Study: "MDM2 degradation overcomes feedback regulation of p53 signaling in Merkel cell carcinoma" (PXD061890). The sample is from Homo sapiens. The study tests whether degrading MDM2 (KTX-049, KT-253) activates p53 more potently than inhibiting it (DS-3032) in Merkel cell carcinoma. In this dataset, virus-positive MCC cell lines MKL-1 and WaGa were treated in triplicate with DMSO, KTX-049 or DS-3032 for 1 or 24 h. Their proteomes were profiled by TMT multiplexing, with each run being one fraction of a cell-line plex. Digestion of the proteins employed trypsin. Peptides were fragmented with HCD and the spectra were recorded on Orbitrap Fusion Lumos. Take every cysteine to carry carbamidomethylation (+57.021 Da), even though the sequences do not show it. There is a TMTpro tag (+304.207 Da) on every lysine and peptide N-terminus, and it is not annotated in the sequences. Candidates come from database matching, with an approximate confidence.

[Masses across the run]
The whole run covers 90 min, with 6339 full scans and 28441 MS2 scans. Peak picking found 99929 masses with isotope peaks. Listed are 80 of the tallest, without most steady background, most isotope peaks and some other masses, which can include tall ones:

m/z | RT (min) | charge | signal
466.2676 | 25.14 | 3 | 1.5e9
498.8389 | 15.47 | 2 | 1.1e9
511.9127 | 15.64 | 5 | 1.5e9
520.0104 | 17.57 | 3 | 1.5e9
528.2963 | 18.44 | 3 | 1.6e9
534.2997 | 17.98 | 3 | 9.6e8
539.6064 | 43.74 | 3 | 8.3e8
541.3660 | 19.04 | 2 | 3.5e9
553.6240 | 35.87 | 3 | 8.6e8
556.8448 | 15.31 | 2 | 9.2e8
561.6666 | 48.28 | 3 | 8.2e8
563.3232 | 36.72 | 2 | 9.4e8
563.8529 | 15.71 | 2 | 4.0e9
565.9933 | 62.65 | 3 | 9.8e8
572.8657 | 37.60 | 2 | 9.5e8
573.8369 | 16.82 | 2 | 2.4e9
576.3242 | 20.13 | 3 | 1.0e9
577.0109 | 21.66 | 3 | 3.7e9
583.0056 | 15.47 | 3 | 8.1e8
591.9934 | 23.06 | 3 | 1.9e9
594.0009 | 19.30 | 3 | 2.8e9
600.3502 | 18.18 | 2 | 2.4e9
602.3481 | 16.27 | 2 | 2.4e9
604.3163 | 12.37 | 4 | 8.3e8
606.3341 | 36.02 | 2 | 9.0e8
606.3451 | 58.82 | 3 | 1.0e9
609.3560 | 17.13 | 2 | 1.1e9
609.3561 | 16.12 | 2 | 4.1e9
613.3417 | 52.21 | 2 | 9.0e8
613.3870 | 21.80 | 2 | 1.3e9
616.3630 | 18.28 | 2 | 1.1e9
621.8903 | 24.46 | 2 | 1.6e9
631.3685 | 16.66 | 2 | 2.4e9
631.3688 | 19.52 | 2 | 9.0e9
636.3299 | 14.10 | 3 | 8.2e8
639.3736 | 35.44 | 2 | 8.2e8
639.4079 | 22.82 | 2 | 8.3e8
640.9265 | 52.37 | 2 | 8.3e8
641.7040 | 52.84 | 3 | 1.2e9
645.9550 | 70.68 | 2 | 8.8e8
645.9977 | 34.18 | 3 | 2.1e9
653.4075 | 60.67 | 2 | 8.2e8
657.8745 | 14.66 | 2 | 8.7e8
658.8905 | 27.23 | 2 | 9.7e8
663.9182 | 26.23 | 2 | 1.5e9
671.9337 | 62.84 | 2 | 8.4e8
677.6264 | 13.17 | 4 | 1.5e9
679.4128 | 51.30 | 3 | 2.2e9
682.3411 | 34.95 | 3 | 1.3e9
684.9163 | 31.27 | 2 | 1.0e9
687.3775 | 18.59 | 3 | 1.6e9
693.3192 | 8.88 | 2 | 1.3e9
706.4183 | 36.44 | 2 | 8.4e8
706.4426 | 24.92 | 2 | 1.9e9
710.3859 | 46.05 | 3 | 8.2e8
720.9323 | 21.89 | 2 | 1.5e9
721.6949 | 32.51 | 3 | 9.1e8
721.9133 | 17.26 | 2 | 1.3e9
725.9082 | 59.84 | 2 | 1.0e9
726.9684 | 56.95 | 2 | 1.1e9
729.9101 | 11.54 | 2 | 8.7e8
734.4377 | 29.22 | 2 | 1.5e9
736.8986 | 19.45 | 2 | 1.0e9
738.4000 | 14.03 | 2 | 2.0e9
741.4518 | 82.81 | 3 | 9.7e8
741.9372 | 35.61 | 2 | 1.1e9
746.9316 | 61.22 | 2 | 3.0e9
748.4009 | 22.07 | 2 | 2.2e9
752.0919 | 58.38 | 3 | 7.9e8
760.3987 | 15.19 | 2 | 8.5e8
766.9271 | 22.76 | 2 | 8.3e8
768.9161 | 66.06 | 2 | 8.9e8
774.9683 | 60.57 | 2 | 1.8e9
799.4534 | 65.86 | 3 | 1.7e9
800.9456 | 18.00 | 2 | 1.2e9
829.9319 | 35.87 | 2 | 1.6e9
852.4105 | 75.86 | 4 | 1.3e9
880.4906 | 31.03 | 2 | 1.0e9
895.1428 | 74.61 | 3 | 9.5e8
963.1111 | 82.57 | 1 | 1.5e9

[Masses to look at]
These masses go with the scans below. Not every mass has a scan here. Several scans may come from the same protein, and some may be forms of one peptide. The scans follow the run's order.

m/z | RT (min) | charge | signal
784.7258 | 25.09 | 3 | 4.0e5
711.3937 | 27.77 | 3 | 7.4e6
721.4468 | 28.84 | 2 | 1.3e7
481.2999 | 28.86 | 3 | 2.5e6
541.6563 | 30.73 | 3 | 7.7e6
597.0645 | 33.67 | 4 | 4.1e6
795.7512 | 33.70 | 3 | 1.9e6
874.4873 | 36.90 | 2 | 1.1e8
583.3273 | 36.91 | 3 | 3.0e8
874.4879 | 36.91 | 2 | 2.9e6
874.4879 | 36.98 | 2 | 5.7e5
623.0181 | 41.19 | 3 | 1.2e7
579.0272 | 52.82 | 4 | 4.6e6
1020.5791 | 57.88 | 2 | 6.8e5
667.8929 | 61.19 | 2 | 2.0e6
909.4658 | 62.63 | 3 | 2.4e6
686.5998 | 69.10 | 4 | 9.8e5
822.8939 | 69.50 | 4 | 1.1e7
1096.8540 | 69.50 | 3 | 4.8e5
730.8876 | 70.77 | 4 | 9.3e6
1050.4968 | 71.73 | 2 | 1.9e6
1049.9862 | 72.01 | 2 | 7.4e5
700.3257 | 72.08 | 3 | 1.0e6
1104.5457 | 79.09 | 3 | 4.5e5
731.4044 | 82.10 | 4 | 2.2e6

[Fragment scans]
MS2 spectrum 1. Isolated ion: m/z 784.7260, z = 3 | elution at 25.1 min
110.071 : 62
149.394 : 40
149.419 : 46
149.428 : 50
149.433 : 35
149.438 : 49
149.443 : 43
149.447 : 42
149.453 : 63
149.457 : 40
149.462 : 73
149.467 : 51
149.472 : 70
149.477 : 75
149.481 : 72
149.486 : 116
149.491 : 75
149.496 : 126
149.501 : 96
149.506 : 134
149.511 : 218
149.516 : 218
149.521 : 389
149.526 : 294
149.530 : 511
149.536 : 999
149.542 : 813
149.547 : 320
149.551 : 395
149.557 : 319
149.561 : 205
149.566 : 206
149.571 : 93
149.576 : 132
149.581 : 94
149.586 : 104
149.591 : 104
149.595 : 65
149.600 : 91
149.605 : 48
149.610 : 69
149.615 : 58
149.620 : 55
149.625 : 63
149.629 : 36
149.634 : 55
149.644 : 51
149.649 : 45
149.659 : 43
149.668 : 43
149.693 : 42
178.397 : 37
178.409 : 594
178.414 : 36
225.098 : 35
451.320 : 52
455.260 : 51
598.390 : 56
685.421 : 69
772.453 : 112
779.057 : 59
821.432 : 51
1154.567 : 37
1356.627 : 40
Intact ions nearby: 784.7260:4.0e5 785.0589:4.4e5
Peptide: SVSEGGFADSDSHSSFK
P(correct): 90%
Peak assignments: 110.071 -> immonium H; 451.320 -> y(1); 455.260 -> y(5)²⁺; 598.390 -> y(2); 685.421 -> y(3); 772.453 -> y(4); 779.057 -> precursor-NH3³⁺; 821.432 -> b(6); 1154.567 -> b(9); 1356.627 -> b(11)

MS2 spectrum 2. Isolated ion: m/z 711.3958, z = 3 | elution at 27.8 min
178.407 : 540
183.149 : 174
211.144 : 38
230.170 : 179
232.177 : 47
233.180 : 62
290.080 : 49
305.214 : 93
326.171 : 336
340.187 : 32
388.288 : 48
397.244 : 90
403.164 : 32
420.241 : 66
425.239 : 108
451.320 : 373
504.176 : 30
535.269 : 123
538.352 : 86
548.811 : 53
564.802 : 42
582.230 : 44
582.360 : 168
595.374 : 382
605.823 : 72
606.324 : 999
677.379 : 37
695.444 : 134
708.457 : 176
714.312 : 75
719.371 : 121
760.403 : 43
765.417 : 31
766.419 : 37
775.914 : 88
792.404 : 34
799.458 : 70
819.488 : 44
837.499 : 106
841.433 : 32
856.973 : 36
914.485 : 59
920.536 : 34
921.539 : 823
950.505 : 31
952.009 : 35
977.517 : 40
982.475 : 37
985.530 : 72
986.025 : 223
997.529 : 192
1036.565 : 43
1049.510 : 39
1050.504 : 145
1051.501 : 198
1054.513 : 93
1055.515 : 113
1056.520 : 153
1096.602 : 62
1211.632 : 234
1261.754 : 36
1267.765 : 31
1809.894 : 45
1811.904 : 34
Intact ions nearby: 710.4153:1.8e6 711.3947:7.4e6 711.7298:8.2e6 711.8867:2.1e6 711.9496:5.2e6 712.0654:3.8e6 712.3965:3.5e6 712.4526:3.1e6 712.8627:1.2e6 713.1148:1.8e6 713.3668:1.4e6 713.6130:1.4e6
Peptide: DDKEDPELMK
P(correct): 99%
Peak assignments: 305.214 -> tag ion; 340.187 -> int. PEL; 420.241 -> b(1); 451.320 -> y(1); 535.269 -> b(2); 548.811 -> b(4)²⁺; 582.360 -> y(2); 606.324 -> b(5)²⁺; 677.379 -> int. DKE; 695.444 -> y(3); 719.371 -> b(7)²⁺; 775.914 -> b(8)²⁺; 792.404 -> int. DKED; 799.458 -> y(8)²⁺; 841.433 -> b(9)²⁺; 856.973 -> y(9)²⁺; 921.539 -> y(5); 1036.565 -> y(6); 1211.632 -> b(5)

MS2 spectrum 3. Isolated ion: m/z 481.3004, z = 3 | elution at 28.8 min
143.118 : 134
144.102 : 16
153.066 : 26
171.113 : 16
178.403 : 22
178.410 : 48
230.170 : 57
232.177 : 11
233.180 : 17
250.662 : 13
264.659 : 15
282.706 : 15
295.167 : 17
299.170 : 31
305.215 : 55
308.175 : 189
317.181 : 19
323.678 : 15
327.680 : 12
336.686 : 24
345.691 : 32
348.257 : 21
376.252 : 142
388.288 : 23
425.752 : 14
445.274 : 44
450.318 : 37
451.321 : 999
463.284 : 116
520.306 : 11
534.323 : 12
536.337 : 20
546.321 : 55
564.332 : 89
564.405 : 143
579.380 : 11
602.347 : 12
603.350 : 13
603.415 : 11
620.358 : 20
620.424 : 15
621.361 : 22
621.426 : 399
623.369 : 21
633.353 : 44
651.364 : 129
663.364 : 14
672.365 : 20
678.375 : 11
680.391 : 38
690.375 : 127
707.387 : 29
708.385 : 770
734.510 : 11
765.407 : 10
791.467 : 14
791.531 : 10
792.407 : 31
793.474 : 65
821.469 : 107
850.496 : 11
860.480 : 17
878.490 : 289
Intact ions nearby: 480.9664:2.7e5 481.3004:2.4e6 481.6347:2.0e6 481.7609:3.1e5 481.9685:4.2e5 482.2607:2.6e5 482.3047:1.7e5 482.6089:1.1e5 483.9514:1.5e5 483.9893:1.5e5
Peptide: ASTSGLGIK
P(correct): 99%
Peak assignments: 143.118 -> int. GL-CO; 171.113 -> int. GL; 282.706 -> y(2)²⁺; 305.215 -> tag ion; 348.257 -> a(1); 376.252 -> b(1); 445.274 -> b(2)-H2O; 451.321 -> y(1); 463.284 -> b(2); 536.337 -> a(3); 546.321 -> b(3)-H2O; 564.332 -> b(3); 564.405 -> y(2); 603.415 -> y(3)-H2O; 621.426 -> y(3); 623.369 -> a(4); 633.353 -> b(4)-H2O; 651.364 -> b(4); 680.391 -> a(5); 690.375 -> b(5)-H2O; 708.385 -> b(5); 734.510 -> y(4); 791.531 -> y(5); 793.474 -> a(6); 821.469 -> b(6); 850.496 -> a(7); 860.480 -> b(7)-H2O; 878.490 -> b(7)

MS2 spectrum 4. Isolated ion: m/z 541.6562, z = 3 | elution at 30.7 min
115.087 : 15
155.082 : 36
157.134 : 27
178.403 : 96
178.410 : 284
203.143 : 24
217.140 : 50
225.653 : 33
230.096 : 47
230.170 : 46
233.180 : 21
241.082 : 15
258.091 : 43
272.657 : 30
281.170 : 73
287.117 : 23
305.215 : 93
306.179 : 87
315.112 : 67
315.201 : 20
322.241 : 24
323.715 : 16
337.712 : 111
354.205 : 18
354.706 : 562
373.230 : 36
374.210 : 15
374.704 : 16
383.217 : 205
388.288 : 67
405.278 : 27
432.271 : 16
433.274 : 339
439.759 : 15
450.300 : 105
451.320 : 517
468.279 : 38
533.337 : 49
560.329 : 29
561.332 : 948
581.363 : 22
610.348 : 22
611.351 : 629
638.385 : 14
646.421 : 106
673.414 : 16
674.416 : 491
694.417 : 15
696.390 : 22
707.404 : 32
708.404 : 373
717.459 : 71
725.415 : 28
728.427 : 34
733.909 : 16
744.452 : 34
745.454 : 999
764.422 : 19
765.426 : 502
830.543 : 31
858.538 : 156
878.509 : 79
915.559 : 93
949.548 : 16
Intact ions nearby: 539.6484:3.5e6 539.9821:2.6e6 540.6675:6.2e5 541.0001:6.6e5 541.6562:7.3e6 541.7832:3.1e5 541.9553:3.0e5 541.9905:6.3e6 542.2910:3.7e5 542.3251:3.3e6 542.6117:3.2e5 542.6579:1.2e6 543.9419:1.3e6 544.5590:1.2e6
Peptide: QQLAIGPCK
P(correct): 99%
Peak assignments: 155.082 -> int. GP; 230.096 -> int. PC-CO; 258.091 -> int. PC; 305.215 -> tag ion; 306.179 -> y(2)²⁺; 315.112 -> int. GPC; 354.706 -> y(3)²⁺; 374.704 -> y(4)-NH3²⁺; 383.217 -> y(4)²⁺; 405.278 -> a(1); 433.274 -> b(1); 439.759 -> y(5)²⁺; 451.320 -> y(1); 533.337 -> a(2); 561.332 -> b(2); 611.351 -> y(2); 646.421 -> a(3); 674.416 -> b(3); 708.404 -> y(3); 717.459 -> a(4); 728.427 -> b(4)-NH3; 745.454 -> b(4); 765.426 -> y(4); 830.543 -> a(5); 858.538 -> b(5); 878.509 -> y(5); 915.559 -> b(6); 949.548 -> y(6)

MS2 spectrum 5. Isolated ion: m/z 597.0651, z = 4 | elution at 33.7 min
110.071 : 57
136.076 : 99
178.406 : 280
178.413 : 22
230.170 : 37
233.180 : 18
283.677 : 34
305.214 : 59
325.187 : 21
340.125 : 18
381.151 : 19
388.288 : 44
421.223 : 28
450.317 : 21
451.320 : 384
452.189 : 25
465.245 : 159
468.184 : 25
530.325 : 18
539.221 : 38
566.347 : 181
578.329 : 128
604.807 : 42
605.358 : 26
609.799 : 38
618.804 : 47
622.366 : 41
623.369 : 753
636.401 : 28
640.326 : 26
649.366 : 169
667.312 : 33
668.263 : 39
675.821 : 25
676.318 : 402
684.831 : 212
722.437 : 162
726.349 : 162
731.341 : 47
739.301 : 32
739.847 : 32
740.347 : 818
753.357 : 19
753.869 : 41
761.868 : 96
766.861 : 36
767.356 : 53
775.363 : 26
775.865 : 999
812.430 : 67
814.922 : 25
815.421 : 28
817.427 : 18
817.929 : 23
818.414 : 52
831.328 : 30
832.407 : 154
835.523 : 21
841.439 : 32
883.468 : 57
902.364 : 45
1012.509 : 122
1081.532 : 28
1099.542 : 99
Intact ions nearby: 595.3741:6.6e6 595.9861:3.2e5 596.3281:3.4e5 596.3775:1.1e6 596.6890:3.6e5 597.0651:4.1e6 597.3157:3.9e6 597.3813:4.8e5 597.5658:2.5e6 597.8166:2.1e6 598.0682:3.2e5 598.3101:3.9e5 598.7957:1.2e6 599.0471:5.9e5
Peptide: CIAYAESHDQALVGDK
P(correct): 99%
Peak assignments: 110.071 -> immonium H; 136.076 -> immonium Y; 283.677 -> y(2)²⁺; 305.214 -> tag ion; 340.125 -> int. SHD; 381.151 -> int. HDQ; 451.320 -> y(1); 452.189 -> int. HDQA; 465.245 -> b(1); 468.184 -> int. SHDQ; 566.347 -> y(2); 578.329 -> b(2); 605.358 -> y(3)-H2O; 609.799 -> b(8)-H2O²⁺; 618.804 -> b(8)²⁺; 623.369 -> y(3); 649.366 -> b(3); 667.312 -> b(9)-H2O²⁺; 676.318 -> b(9)²⁺; 722.437 -> y(4); 731.341 -> b(10)-H2O²⁺; 740.347 -> b(10)²⁺; 766.861 -> b(11)-H2O²⁺; 767.356 -> b(11)-NH3²⁺; 775.865 -> b(11)²⁺; 812.430 -> b(4); 832.407 -> b(12)²⁺; 835.523 -> y(5); 883.468 -> b(5); 1012.509 -> b(6); 1081.532 -> b(7)-H2O; 1099.542 -> b(7)

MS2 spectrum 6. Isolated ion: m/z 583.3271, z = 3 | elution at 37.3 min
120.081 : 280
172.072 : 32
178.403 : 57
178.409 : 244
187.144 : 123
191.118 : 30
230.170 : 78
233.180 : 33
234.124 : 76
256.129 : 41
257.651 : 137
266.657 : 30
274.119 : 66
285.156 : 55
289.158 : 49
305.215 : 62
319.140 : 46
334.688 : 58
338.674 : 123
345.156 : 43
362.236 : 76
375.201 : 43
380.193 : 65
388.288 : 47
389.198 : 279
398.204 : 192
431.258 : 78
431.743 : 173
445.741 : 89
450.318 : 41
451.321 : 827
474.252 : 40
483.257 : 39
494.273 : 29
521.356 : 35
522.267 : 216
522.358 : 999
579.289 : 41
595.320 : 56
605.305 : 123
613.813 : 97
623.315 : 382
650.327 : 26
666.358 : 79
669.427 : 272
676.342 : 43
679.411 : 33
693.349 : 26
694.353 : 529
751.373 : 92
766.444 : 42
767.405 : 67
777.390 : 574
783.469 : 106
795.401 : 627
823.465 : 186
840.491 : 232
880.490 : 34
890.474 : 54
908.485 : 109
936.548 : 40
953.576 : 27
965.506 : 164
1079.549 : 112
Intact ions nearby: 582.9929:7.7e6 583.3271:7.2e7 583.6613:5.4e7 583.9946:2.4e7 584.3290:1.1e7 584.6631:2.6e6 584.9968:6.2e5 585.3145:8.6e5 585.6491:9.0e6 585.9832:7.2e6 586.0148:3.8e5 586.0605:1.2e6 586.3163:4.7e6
Peptide: GCTATLGNFAK
P(correct): 99%
Peak assignments: 120.081 -> immonium F; 172.072 -> int. GN; 285.156 -> int. LGN; 305.215 -> tag ion; 319.140 -> int. GNF; 362.236 -> b(1); 451.321 -> y(1); 494.273 -> a(2); 522.267 -> b(2); 522.358 -> y(2); 595.320 -> a(3); 605.305 -> b(3)-H2O; 623.315 -> b(3); 666.358 -> a(4); 669.427 -> y(3); 676.342 -> b(4)-H2O; 694.353 -> b(4); 766.444 -> y(4)-NH3; 767.405 -> a(5); 777.390 -> b(5)-H2O; 783.469 -> y(4); 795.401 -> b(5); 823.465 -> y(5)-NH3; 840.491 -> y(5); 880.490 -> a(6); 890.474 -> b(6)-H2O; 908.485 -> b(6); 936.548 -> y(6)-NH3; 953.576 -> y(6); 965.506 -> b(7); 1079.549 -> b(8)

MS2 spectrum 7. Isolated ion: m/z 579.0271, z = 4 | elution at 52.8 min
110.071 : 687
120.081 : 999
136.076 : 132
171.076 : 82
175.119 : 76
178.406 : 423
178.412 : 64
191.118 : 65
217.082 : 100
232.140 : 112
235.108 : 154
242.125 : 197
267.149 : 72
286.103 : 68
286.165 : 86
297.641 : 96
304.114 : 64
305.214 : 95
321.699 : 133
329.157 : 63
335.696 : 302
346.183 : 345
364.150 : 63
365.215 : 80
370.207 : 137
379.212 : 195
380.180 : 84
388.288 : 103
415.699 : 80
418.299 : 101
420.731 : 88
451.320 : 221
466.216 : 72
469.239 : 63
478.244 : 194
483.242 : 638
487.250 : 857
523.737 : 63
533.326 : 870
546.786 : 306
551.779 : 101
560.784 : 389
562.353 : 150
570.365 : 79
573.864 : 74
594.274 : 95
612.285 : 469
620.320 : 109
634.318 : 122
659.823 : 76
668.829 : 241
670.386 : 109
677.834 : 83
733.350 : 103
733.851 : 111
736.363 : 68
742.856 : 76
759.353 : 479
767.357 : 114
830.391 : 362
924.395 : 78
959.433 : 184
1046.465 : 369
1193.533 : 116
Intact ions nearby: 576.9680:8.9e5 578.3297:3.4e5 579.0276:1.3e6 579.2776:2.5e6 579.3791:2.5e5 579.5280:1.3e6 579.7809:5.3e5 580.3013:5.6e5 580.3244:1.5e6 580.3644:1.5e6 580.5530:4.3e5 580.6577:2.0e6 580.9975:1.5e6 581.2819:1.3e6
Peptide: LDHSTDFFSEAFEHNGR
P(correct): 99%
Peak assignments: 110.071 -> immonium H; 120.081 -> immonium F; 175.119 -> y(1); 217.082 -> int. TD; 232.140 -> y(2); 235.108 -> int. FS; 242.125 -> y(4)²⁺; 286.103 -> int. STD-H2O; 297.641 -> y(5)-H2O²⁺; 304.114 -> int. STD; 305.214 -> tag ion; 329.157 -> y(3)-NH3; 335.696 -> b(3)²⁺; 346.183 -> y(3); 364.150 -> int. TDF; 370.207 -> b(4)-H2O²⁺; 379.212 -> b(4)²⁺; 380.180 -> y(6)²⁺; 415.699 -> y(7)²⁺; 418.299 -> b(1); 420.731 -> b(5)-H2O²⁺; 466.216 -> y(4)-NH3; 478.244 -> b(6)-H2O²⁺; 483.242 -> y(4); 487.250 -> b(6)²⁺; 523.737 -> y(9)²⁺; 533.326 -> b(2); 551.779 -> b(7)-H2O²⁺; 560.784 -> b(7)²⁺; 594.274 -> y(5)-H2O; 612.285 -> y(5); 634.318 -> b(8)²⁺; 668.829 -> b(9)-H2O²⁺; 670.386 -> b(3); 677.834 -> b(9)²⁺; 733.350 -> b(10)-H2O²⁺; 733.851 -> b(10)-H2O²⁺ M+1; 759.353 -> y(6); 830.391 -> y(7); 959.433 -> y(8); 1046.465 -> y(9); 1193.533 -> y(10)

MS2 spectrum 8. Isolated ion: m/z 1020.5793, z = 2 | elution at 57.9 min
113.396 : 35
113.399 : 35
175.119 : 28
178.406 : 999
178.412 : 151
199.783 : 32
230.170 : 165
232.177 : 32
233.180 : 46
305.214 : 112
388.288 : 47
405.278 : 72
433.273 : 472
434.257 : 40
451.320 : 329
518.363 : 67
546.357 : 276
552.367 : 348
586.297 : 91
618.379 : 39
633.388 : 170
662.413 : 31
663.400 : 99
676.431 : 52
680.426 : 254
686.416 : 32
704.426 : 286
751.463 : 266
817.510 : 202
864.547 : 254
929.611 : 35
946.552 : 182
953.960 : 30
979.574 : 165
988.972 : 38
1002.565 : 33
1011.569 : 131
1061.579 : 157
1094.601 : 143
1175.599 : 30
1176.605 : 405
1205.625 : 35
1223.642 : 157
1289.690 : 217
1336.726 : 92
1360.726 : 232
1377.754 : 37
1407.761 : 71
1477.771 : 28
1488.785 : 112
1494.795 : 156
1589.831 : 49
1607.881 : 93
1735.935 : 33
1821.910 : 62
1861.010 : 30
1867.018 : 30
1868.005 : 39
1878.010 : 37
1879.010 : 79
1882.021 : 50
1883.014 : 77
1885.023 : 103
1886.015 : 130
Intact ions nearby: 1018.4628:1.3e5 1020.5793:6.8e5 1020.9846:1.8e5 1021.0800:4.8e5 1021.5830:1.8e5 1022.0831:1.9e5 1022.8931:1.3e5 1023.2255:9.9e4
Peptide: QISALEDDLAQTK
P(correct): 99%
Peak assignments: 305.214 -> tag ion; 405.278 -> a(1); 433.273 -> b(1); 451.320 -> y(1); 518.363 -> a(2); 546.357 -> b(2); 552.367 -> y(2); 633.388 -> b(3); 662.413 -> y(3)-H2O; 663.400 -> y(3)-NH3; 676.431 -> a(4); 680.426 -> y(3); 686.416 -> b(4)-H2O; 704.426 -> b(4); 751.463 -> y(4); 817.510 -> b(5); 864.547 -> y(5); 946.552 -> b(6); 979.574 -> y(6); 1011.569 -> precursor-H2O²⁺; 1061.579 -> b(7); 1094.601 -> y(7); 1176.605 -> b(8); 1205.625 -> y(8)-H2O; 1223.642 -> y(8); 1289.690 -> b(9); 1336.726 -> y(9); 1360.726 -> b(10); 1407.761 -> y(10); 1477.771 -> y(11)-NH3; 1488.785 -> b(11); 1494.795 -> y(11); 1589.831 -> b(12); 1607.881 -> y(12)

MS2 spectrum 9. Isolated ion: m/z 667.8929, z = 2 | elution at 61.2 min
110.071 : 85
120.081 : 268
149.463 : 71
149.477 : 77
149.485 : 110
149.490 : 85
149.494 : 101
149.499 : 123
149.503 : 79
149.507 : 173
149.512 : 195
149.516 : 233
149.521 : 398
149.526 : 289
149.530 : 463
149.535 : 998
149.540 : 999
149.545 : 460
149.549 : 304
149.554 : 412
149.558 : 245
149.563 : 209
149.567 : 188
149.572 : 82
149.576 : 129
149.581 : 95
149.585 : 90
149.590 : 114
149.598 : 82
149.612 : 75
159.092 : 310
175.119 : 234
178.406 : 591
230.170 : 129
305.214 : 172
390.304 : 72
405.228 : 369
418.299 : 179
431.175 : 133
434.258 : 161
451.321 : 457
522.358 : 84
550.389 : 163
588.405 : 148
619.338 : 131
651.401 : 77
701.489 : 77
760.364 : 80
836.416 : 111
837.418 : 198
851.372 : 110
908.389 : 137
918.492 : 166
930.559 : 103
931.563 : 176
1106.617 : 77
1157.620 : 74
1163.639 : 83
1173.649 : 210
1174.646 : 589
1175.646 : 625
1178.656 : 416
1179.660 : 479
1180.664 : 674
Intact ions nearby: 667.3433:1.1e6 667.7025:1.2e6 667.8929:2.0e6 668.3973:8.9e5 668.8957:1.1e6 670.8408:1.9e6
Peptide: IGLINDMVR
P(correct): 60%
Peak assignments: 175.119 -> y(1); 305.214 -> tag ion; 390.304 -> a(1); 405.228 -> y(3); 418.299 -> b(1); 588.405 -> b(3); 701.489 -> b(4); 930.559 -> b(6)

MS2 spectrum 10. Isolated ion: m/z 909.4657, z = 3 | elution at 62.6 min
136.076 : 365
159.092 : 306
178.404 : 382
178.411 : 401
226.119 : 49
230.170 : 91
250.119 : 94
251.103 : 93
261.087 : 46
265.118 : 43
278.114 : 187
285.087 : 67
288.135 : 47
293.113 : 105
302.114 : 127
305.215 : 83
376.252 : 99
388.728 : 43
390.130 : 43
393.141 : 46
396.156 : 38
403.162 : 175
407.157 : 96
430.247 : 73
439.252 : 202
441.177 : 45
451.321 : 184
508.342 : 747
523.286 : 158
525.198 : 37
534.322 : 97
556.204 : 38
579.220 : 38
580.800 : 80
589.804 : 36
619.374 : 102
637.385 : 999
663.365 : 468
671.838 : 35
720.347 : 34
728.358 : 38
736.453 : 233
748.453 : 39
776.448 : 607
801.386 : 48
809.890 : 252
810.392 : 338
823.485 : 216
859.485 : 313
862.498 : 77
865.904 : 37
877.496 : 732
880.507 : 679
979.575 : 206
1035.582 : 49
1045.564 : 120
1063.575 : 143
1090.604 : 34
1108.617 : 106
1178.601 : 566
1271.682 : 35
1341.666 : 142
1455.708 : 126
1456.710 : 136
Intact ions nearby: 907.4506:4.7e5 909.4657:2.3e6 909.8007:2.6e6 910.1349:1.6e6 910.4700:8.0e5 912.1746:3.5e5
Peptide: AGTELTWDYNYEVGSVEGK
P(correct): 99%
Peak assignments: 136.076 -> immonium Y; 159.092 -> immonium W; 250.119 -> int. YN-CO; 265.118 -> int. YE-CO; 278.114 -> int. YN; 288.135 -> int. TW; 293.113 -> int. YE; 302.114 -> int. WD; 305.215 -> tag ion; 376.252 -> b(1); 393.141 -> int. DYN; 403.162 -> int. TWD; 407.157 -> int. NYE; 441.177 -> int. YNY; 451.321 -> y(1); 508.342 -> y(2); 534.322 -> b(3); 556.204 -> int. DYNY; 579.220 -> int. WDYN; 619.374 -> y(3)-H2O; 637.385 -> y(3); 663.365 -> b(4); 736.453 -> y(4); 748.453 -> a(5); 776.448 -> b(5); 823.485 -> y(5); 859.485 -> b(6)-H2O; 862.498 -> y(6)-H2O; 877.496 -> b(6); 880.507 -> y(6); 979.575 -> y(7); 1035.582 -> a(7); 1045.564 -> b(7)-H2O; 1063.575 -> b(7); 1090.604 -> y(8)-H2O; 1108.617 -> y(8); 1178.601 -> b(8); 1271.682 -> y(9); 1341.666 -> b(9); 1455.708 -> b(10); 1456.710 -> b(10) M+1

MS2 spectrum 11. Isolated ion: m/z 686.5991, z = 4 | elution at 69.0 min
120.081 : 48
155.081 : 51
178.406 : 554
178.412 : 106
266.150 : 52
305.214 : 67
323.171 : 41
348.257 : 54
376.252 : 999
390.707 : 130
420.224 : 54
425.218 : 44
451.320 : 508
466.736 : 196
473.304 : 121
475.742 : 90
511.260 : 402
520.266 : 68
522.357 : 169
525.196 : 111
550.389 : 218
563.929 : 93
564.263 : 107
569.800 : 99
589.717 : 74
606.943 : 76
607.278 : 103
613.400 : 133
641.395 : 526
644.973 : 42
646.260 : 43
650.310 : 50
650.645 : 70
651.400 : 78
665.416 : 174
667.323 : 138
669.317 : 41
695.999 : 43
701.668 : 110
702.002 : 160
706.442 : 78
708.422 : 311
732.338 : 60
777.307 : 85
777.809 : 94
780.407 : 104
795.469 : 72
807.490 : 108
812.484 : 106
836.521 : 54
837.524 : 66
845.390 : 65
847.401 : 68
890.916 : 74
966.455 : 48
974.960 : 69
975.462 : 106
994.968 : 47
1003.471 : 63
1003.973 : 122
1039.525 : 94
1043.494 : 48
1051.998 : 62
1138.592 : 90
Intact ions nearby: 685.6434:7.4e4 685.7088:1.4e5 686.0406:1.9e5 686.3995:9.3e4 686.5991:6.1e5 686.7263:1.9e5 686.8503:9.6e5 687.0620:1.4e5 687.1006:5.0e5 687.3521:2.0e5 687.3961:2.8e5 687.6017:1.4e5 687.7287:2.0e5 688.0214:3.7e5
Peptide: unidentified

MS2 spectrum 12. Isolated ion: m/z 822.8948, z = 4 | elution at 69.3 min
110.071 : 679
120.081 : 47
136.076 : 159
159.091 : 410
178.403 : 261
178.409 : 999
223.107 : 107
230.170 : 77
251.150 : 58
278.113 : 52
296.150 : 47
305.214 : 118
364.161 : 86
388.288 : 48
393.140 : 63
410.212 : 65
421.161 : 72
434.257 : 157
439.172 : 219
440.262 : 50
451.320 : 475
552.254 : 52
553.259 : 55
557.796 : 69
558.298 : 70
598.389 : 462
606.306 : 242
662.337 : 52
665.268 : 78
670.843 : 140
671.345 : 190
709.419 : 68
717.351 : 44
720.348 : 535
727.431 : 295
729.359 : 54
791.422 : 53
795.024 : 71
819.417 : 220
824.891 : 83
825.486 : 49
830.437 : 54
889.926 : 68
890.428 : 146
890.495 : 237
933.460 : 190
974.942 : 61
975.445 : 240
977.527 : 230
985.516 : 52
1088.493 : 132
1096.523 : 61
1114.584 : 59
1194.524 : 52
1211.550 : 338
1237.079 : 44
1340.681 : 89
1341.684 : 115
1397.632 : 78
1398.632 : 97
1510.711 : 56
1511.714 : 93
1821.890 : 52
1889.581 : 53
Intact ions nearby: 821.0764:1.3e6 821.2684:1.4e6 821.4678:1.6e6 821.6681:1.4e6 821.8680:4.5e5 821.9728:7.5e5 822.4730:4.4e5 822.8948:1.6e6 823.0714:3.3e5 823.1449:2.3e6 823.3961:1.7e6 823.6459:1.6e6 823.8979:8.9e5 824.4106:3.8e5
Peptide: EGDNVNYDWIHWDPEHSYEFK
P(correct): 99%
Peak assignments: 110.071 -> immonium H; 120.081 -> immonium F; 136.076 -> immonium Y; 159.091 -> immonium W; 251.150 -> int. IH; 278.113 -> int. NY; 305.214 -> tag ion; 364.161 -> int. PEH; 393.140 -> int. NYD; 434.257 -> b(1); 439.172 -> int. HWD; 451.320 -> y(1); 552.254 -> int. DWIH; 557.796 -> y(6)²⁺; 558.298 -> y(6)²⁺ M+1; 598.389 -> y(2); 606.306 -> b(3); 662.337 -> y(8)-NH3²⁺; 670.843 -> y(8)²⁺; 671.345 -> y(8)²⁺ M+1; 709.419 -> y(3)-H2O; 720.348 -> b(4); 727.431 -> y(3); 791.422 -> a(5); 819.417 -> b(5); 889.926 -> y(11)²⁺; 890.495 -> y(4); 933.460 -> b(6); 974.942 -> b(13)²⁺; 977.527 -> y(5); 1096.523 -> b(7); 1114.584 -> y(6); 1194.524 -> b(8)-NH3; 1211.550 -> b(8); 1340.681 -> y(8); 1341.684 -> y(8) M+1; 1397.632 -> b(9); 1398.632 -> b(9) M+1; 1510.711 -> b(10); 1511.714 -> b(10) M+1

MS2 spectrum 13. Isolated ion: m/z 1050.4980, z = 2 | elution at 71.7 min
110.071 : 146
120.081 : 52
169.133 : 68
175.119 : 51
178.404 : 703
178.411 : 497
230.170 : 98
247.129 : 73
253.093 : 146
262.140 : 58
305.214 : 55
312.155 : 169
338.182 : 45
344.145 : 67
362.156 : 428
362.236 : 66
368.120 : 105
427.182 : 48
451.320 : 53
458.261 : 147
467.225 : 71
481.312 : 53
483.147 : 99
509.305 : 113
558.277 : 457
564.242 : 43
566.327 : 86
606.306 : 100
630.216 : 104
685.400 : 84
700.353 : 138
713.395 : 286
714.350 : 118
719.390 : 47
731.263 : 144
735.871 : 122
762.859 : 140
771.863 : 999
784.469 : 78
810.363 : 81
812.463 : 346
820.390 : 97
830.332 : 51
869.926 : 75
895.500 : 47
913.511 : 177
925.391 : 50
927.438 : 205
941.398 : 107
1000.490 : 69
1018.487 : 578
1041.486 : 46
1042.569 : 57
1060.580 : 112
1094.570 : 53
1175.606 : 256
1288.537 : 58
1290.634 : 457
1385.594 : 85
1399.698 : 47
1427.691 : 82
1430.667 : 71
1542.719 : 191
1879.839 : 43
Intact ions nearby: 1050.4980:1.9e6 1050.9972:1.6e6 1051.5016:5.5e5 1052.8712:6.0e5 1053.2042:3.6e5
Peptide: GEDIFLDM[+15.9949]FEDEYR at M+1
P(correct): 55%
Peak assignments: 120.081 -> immonium F; 175.119 -> y(1); 305.214 -> tag ion; 338.182 -> y(2); 362.236 -> b(1); 467.225 -> y(3); 564.242 -> y(4)-H2O; 606.306 -> b(3); 719.390 -> b(4); 941.398 -> y(7)-CH4SO; 1094.570 -> b(7)

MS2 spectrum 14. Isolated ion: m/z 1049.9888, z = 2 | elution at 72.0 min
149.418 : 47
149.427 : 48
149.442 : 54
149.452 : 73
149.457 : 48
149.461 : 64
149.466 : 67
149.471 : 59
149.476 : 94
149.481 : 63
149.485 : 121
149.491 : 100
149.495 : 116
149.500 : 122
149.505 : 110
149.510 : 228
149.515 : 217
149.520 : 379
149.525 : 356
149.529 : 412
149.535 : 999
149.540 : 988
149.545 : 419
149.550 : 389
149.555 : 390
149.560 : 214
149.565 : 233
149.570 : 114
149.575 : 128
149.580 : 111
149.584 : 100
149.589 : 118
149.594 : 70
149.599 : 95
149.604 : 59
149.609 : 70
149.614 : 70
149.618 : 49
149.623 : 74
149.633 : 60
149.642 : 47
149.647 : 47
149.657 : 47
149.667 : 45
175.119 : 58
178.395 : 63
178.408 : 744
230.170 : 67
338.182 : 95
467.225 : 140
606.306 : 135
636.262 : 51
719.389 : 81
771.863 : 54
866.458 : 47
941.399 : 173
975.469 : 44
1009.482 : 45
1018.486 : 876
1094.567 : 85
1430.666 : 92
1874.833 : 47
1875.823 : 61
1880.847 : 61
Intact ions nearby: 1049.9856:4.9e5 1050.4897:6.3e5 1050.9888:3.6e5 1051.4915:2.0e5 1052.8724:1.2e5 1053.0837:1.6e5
Peptide: GEDIFLDM[+15.9949]FEDEYR
P(correct): 90%
Peak assignments: 175.119 -> y(1); 338.182 -> y(2); 467.225 -> y(3); 606.306 -> b(3); 719.389 -> b(4); 866.458 -> b(5); 941.399 -> y(7)-CH4SO; 1094.567 -> b(7)

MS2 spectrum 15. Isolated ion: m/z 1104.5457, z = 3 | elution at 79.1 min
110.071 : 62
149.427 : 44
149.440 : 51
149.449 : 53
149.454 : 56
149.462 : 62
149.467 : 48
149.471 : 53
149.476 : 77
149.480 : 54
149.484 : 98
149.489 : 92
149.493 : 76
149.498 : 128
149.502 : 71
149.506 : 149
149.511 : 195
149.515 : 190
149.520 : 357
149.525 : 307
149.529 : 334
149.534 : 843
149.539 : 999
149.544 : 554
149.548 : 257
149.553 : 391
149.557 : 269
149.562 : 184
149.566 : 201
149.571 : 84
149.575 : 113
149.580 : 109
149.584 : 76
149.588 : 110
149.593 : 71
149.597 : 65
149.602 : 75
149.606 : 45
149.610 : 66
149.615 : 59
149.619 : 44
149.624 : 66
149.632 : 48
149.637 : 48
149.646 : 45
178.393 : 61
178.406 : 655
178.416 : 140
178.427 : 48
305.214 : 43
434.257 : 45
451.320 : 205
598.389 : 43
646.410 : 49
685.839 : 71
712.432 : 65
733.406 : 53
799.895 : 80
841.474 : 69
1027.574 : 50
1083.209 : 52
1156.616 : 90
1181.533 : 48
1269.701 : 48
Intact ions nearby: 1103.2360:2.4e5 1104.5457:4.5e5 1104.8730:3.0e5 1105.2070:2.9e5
Peptide: EGLEM[+15.9949]GDEYFANLDHIESVENFK at M+1
P(correct): 90%
Peak assignments: 110.071 -> immonium H; 305.214 -> tag ion; 434.257 -> b(1); 451.320 -> y(1); 598.389 -> y(2); 712.432 -> y(3); 733.406 -> b(4); 841.474 -> y(4); 1027.574 -> y(6); 1156.616 -> y(7); 1181.533 -> b(8); 1269.701 -> y(8)

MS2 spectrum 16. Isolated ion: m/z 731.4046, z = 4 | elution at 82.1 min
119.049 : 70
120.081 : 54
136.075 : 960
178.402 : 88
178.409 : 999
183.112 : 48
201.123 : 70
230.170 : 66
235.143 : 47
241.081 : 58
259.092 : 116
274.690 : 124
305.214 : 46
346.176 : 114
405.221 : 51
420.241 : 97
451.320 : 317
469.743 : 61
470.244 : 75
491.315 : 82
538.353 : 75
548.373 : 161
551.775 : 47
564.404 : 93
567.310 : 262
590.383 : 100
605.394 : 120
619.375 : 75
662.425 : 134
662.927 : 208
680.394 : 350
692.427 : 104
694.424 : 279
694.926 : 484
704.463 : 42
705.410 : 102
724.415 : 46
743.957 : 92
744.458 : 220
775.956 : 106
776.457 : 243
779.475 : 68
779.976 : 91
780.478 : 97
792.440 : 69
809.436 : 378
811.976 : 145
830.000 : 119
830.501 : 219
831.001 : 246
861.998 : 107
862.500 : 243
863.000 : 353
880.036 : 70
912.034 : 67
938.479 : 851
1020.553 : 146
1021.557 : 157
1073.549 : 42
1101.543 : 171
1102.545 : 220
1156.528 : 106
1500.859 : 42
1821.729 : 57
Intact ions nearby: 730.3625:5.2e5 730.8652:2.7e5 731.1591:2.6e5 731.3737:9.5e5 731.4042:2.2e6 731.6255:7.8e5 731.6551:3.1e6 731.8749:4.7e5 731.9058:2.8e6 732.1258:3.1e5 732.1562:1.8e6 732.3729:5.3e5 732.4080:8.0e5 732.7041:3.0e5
Peptide: DFIEEYVTAYPNRPM[+15.9949]VLLK
P(correct): 99%
Peak assignments: 120.081 -> immonium F; 136.075 -> immonium Y; 305.214 -> tag ion; 420.241 -> b(1); 451.320 -> y(1); 564.404 -> y(2); 567.310 -> b(2); 662.425 -> y(9)-CH4SO²⁺; 662.927 -> y(9)-CH4SO²⁺ M+1; 680.394 -> b(3); 694.424 -> y(9)²⁺; 743.957 -> y(10)-CH4SO²⁺; 775.956 -> y(10)²⁺; 809.436 -> b(4); 830.000 -> y(12)-CH4SO²⁺; 830.501 -> y(12)-CH4SO²⁺ M+1; 831.001 -> y(12)-CH4SO²⁺ M+2; 861.998 -> y(12)²⁺; 938.479 -> b(5); 1073.549 -> a(6); 1101.543 -> b(6); 1102.545 -> b(6) M+1
Another precursor seems to contribute: SVVDSLDIESMTIEDEYSGPK, charge 4, m/z 731.37; its peaks: 491.315 -> b(2); 548.373 -> y(2); 590.383 -> b(3); 605.394 -> y(3); 692.427 -> y(4); 705.410 -> b(4); 792.440 -> b(5); 1020.553 -> b(7)

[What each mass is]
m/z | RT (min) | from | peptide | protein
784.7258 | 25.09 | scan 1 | SVSEGGFADSDSHSSFK | SETDB1
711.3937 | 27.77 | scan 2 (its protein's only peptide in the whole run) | DDKEDPELMK | MYT1 (rests on one peptide)
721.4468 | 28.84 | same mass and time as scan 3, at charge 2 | ASTSGLGIK | SETDB1
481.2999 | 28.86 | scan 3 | ASTSGLGIK | SETDB1
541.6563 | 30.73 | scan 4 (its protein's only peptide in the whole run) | QQLAIGPCK | AGAP3 (rests on one peptide)
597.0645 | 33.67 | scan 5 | CIAYAESHDQALVGDK | GBE1
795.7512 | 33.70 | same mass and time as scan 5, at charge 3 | CIAYAESHDQALVGDK | GBE1
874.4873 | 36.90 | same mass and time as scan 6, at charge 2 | GCTATLGNFAK | RPS2
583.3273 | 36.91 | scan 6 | GCTATLGNFAK | RPS2
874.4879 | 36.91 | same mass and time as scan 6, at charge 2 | GCTATLGNFAK | RPS2
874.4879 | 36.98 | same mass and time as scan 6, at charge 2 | GCTATLGNFAK | RPS2
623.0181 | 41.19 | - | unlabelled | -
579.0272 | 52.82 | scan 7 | LDHSTDFFSEAFEHNGR | GBE1
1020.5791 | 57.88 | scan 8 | QISALEDDLAQTK | NDE1
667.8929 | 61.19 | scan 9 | IGLINDMVR (uncertain) | EIF3A, if the peptide is right
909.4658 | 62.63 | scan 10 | AGTELTWDYNYEVGSVEGK | SETDB1
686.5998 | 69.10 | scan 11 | unlabelled | -
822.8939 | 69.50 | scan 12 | EGDNVNYDWIHWDPEHSYEFK | GBE1
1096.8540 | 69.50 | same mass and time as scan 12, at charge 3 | EGDNVNYDWIHWDPEHSYEFK | GBE1
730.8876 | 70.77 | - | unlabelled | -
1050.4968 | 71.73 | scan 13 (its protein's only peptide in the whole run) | GEDIFLDM[+15.9949]FEDEYR at M+1 (uncertain) | CLEC16A, if the peptide is right (rests on one peptide)
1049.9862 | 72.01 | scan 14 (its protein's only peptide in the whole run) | GEDIFLDM[+15.9949]FEDEYR | CLEC16A (rests on one peptide)
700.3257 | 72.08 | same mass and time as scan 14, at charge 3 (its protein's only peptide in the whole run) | GEDIFLDM[+15.9949]FEDEYR | CLEC16A (rests on one peptide)
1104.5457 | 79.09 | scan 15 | EGLEM[+15.9949]GDEYFANLDHIESVENFK at M+1 | SETDB1
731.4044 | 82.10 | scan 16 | DFIEEYVTAYPNRPM[+15.9949]VLLK | SETDB1

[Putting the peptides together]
- Scans 1, 3, 10, 15 and 16: 5 peptides of Histone-lysine N-methyltransferase SETDB1 (SETDB1, Q15047). These scans cover residues 331-349, 845-867, 989-1005, 1024-1032 and 1257-1275 of its 1291 residues.
- Scans 5, 7 and 12: 3 peptides of 1,4-alpha-glucan-branching enzyme (GBE1, Q04446). These scans cover residues 167-187, 473-488 and 663-679 of its 702 residues.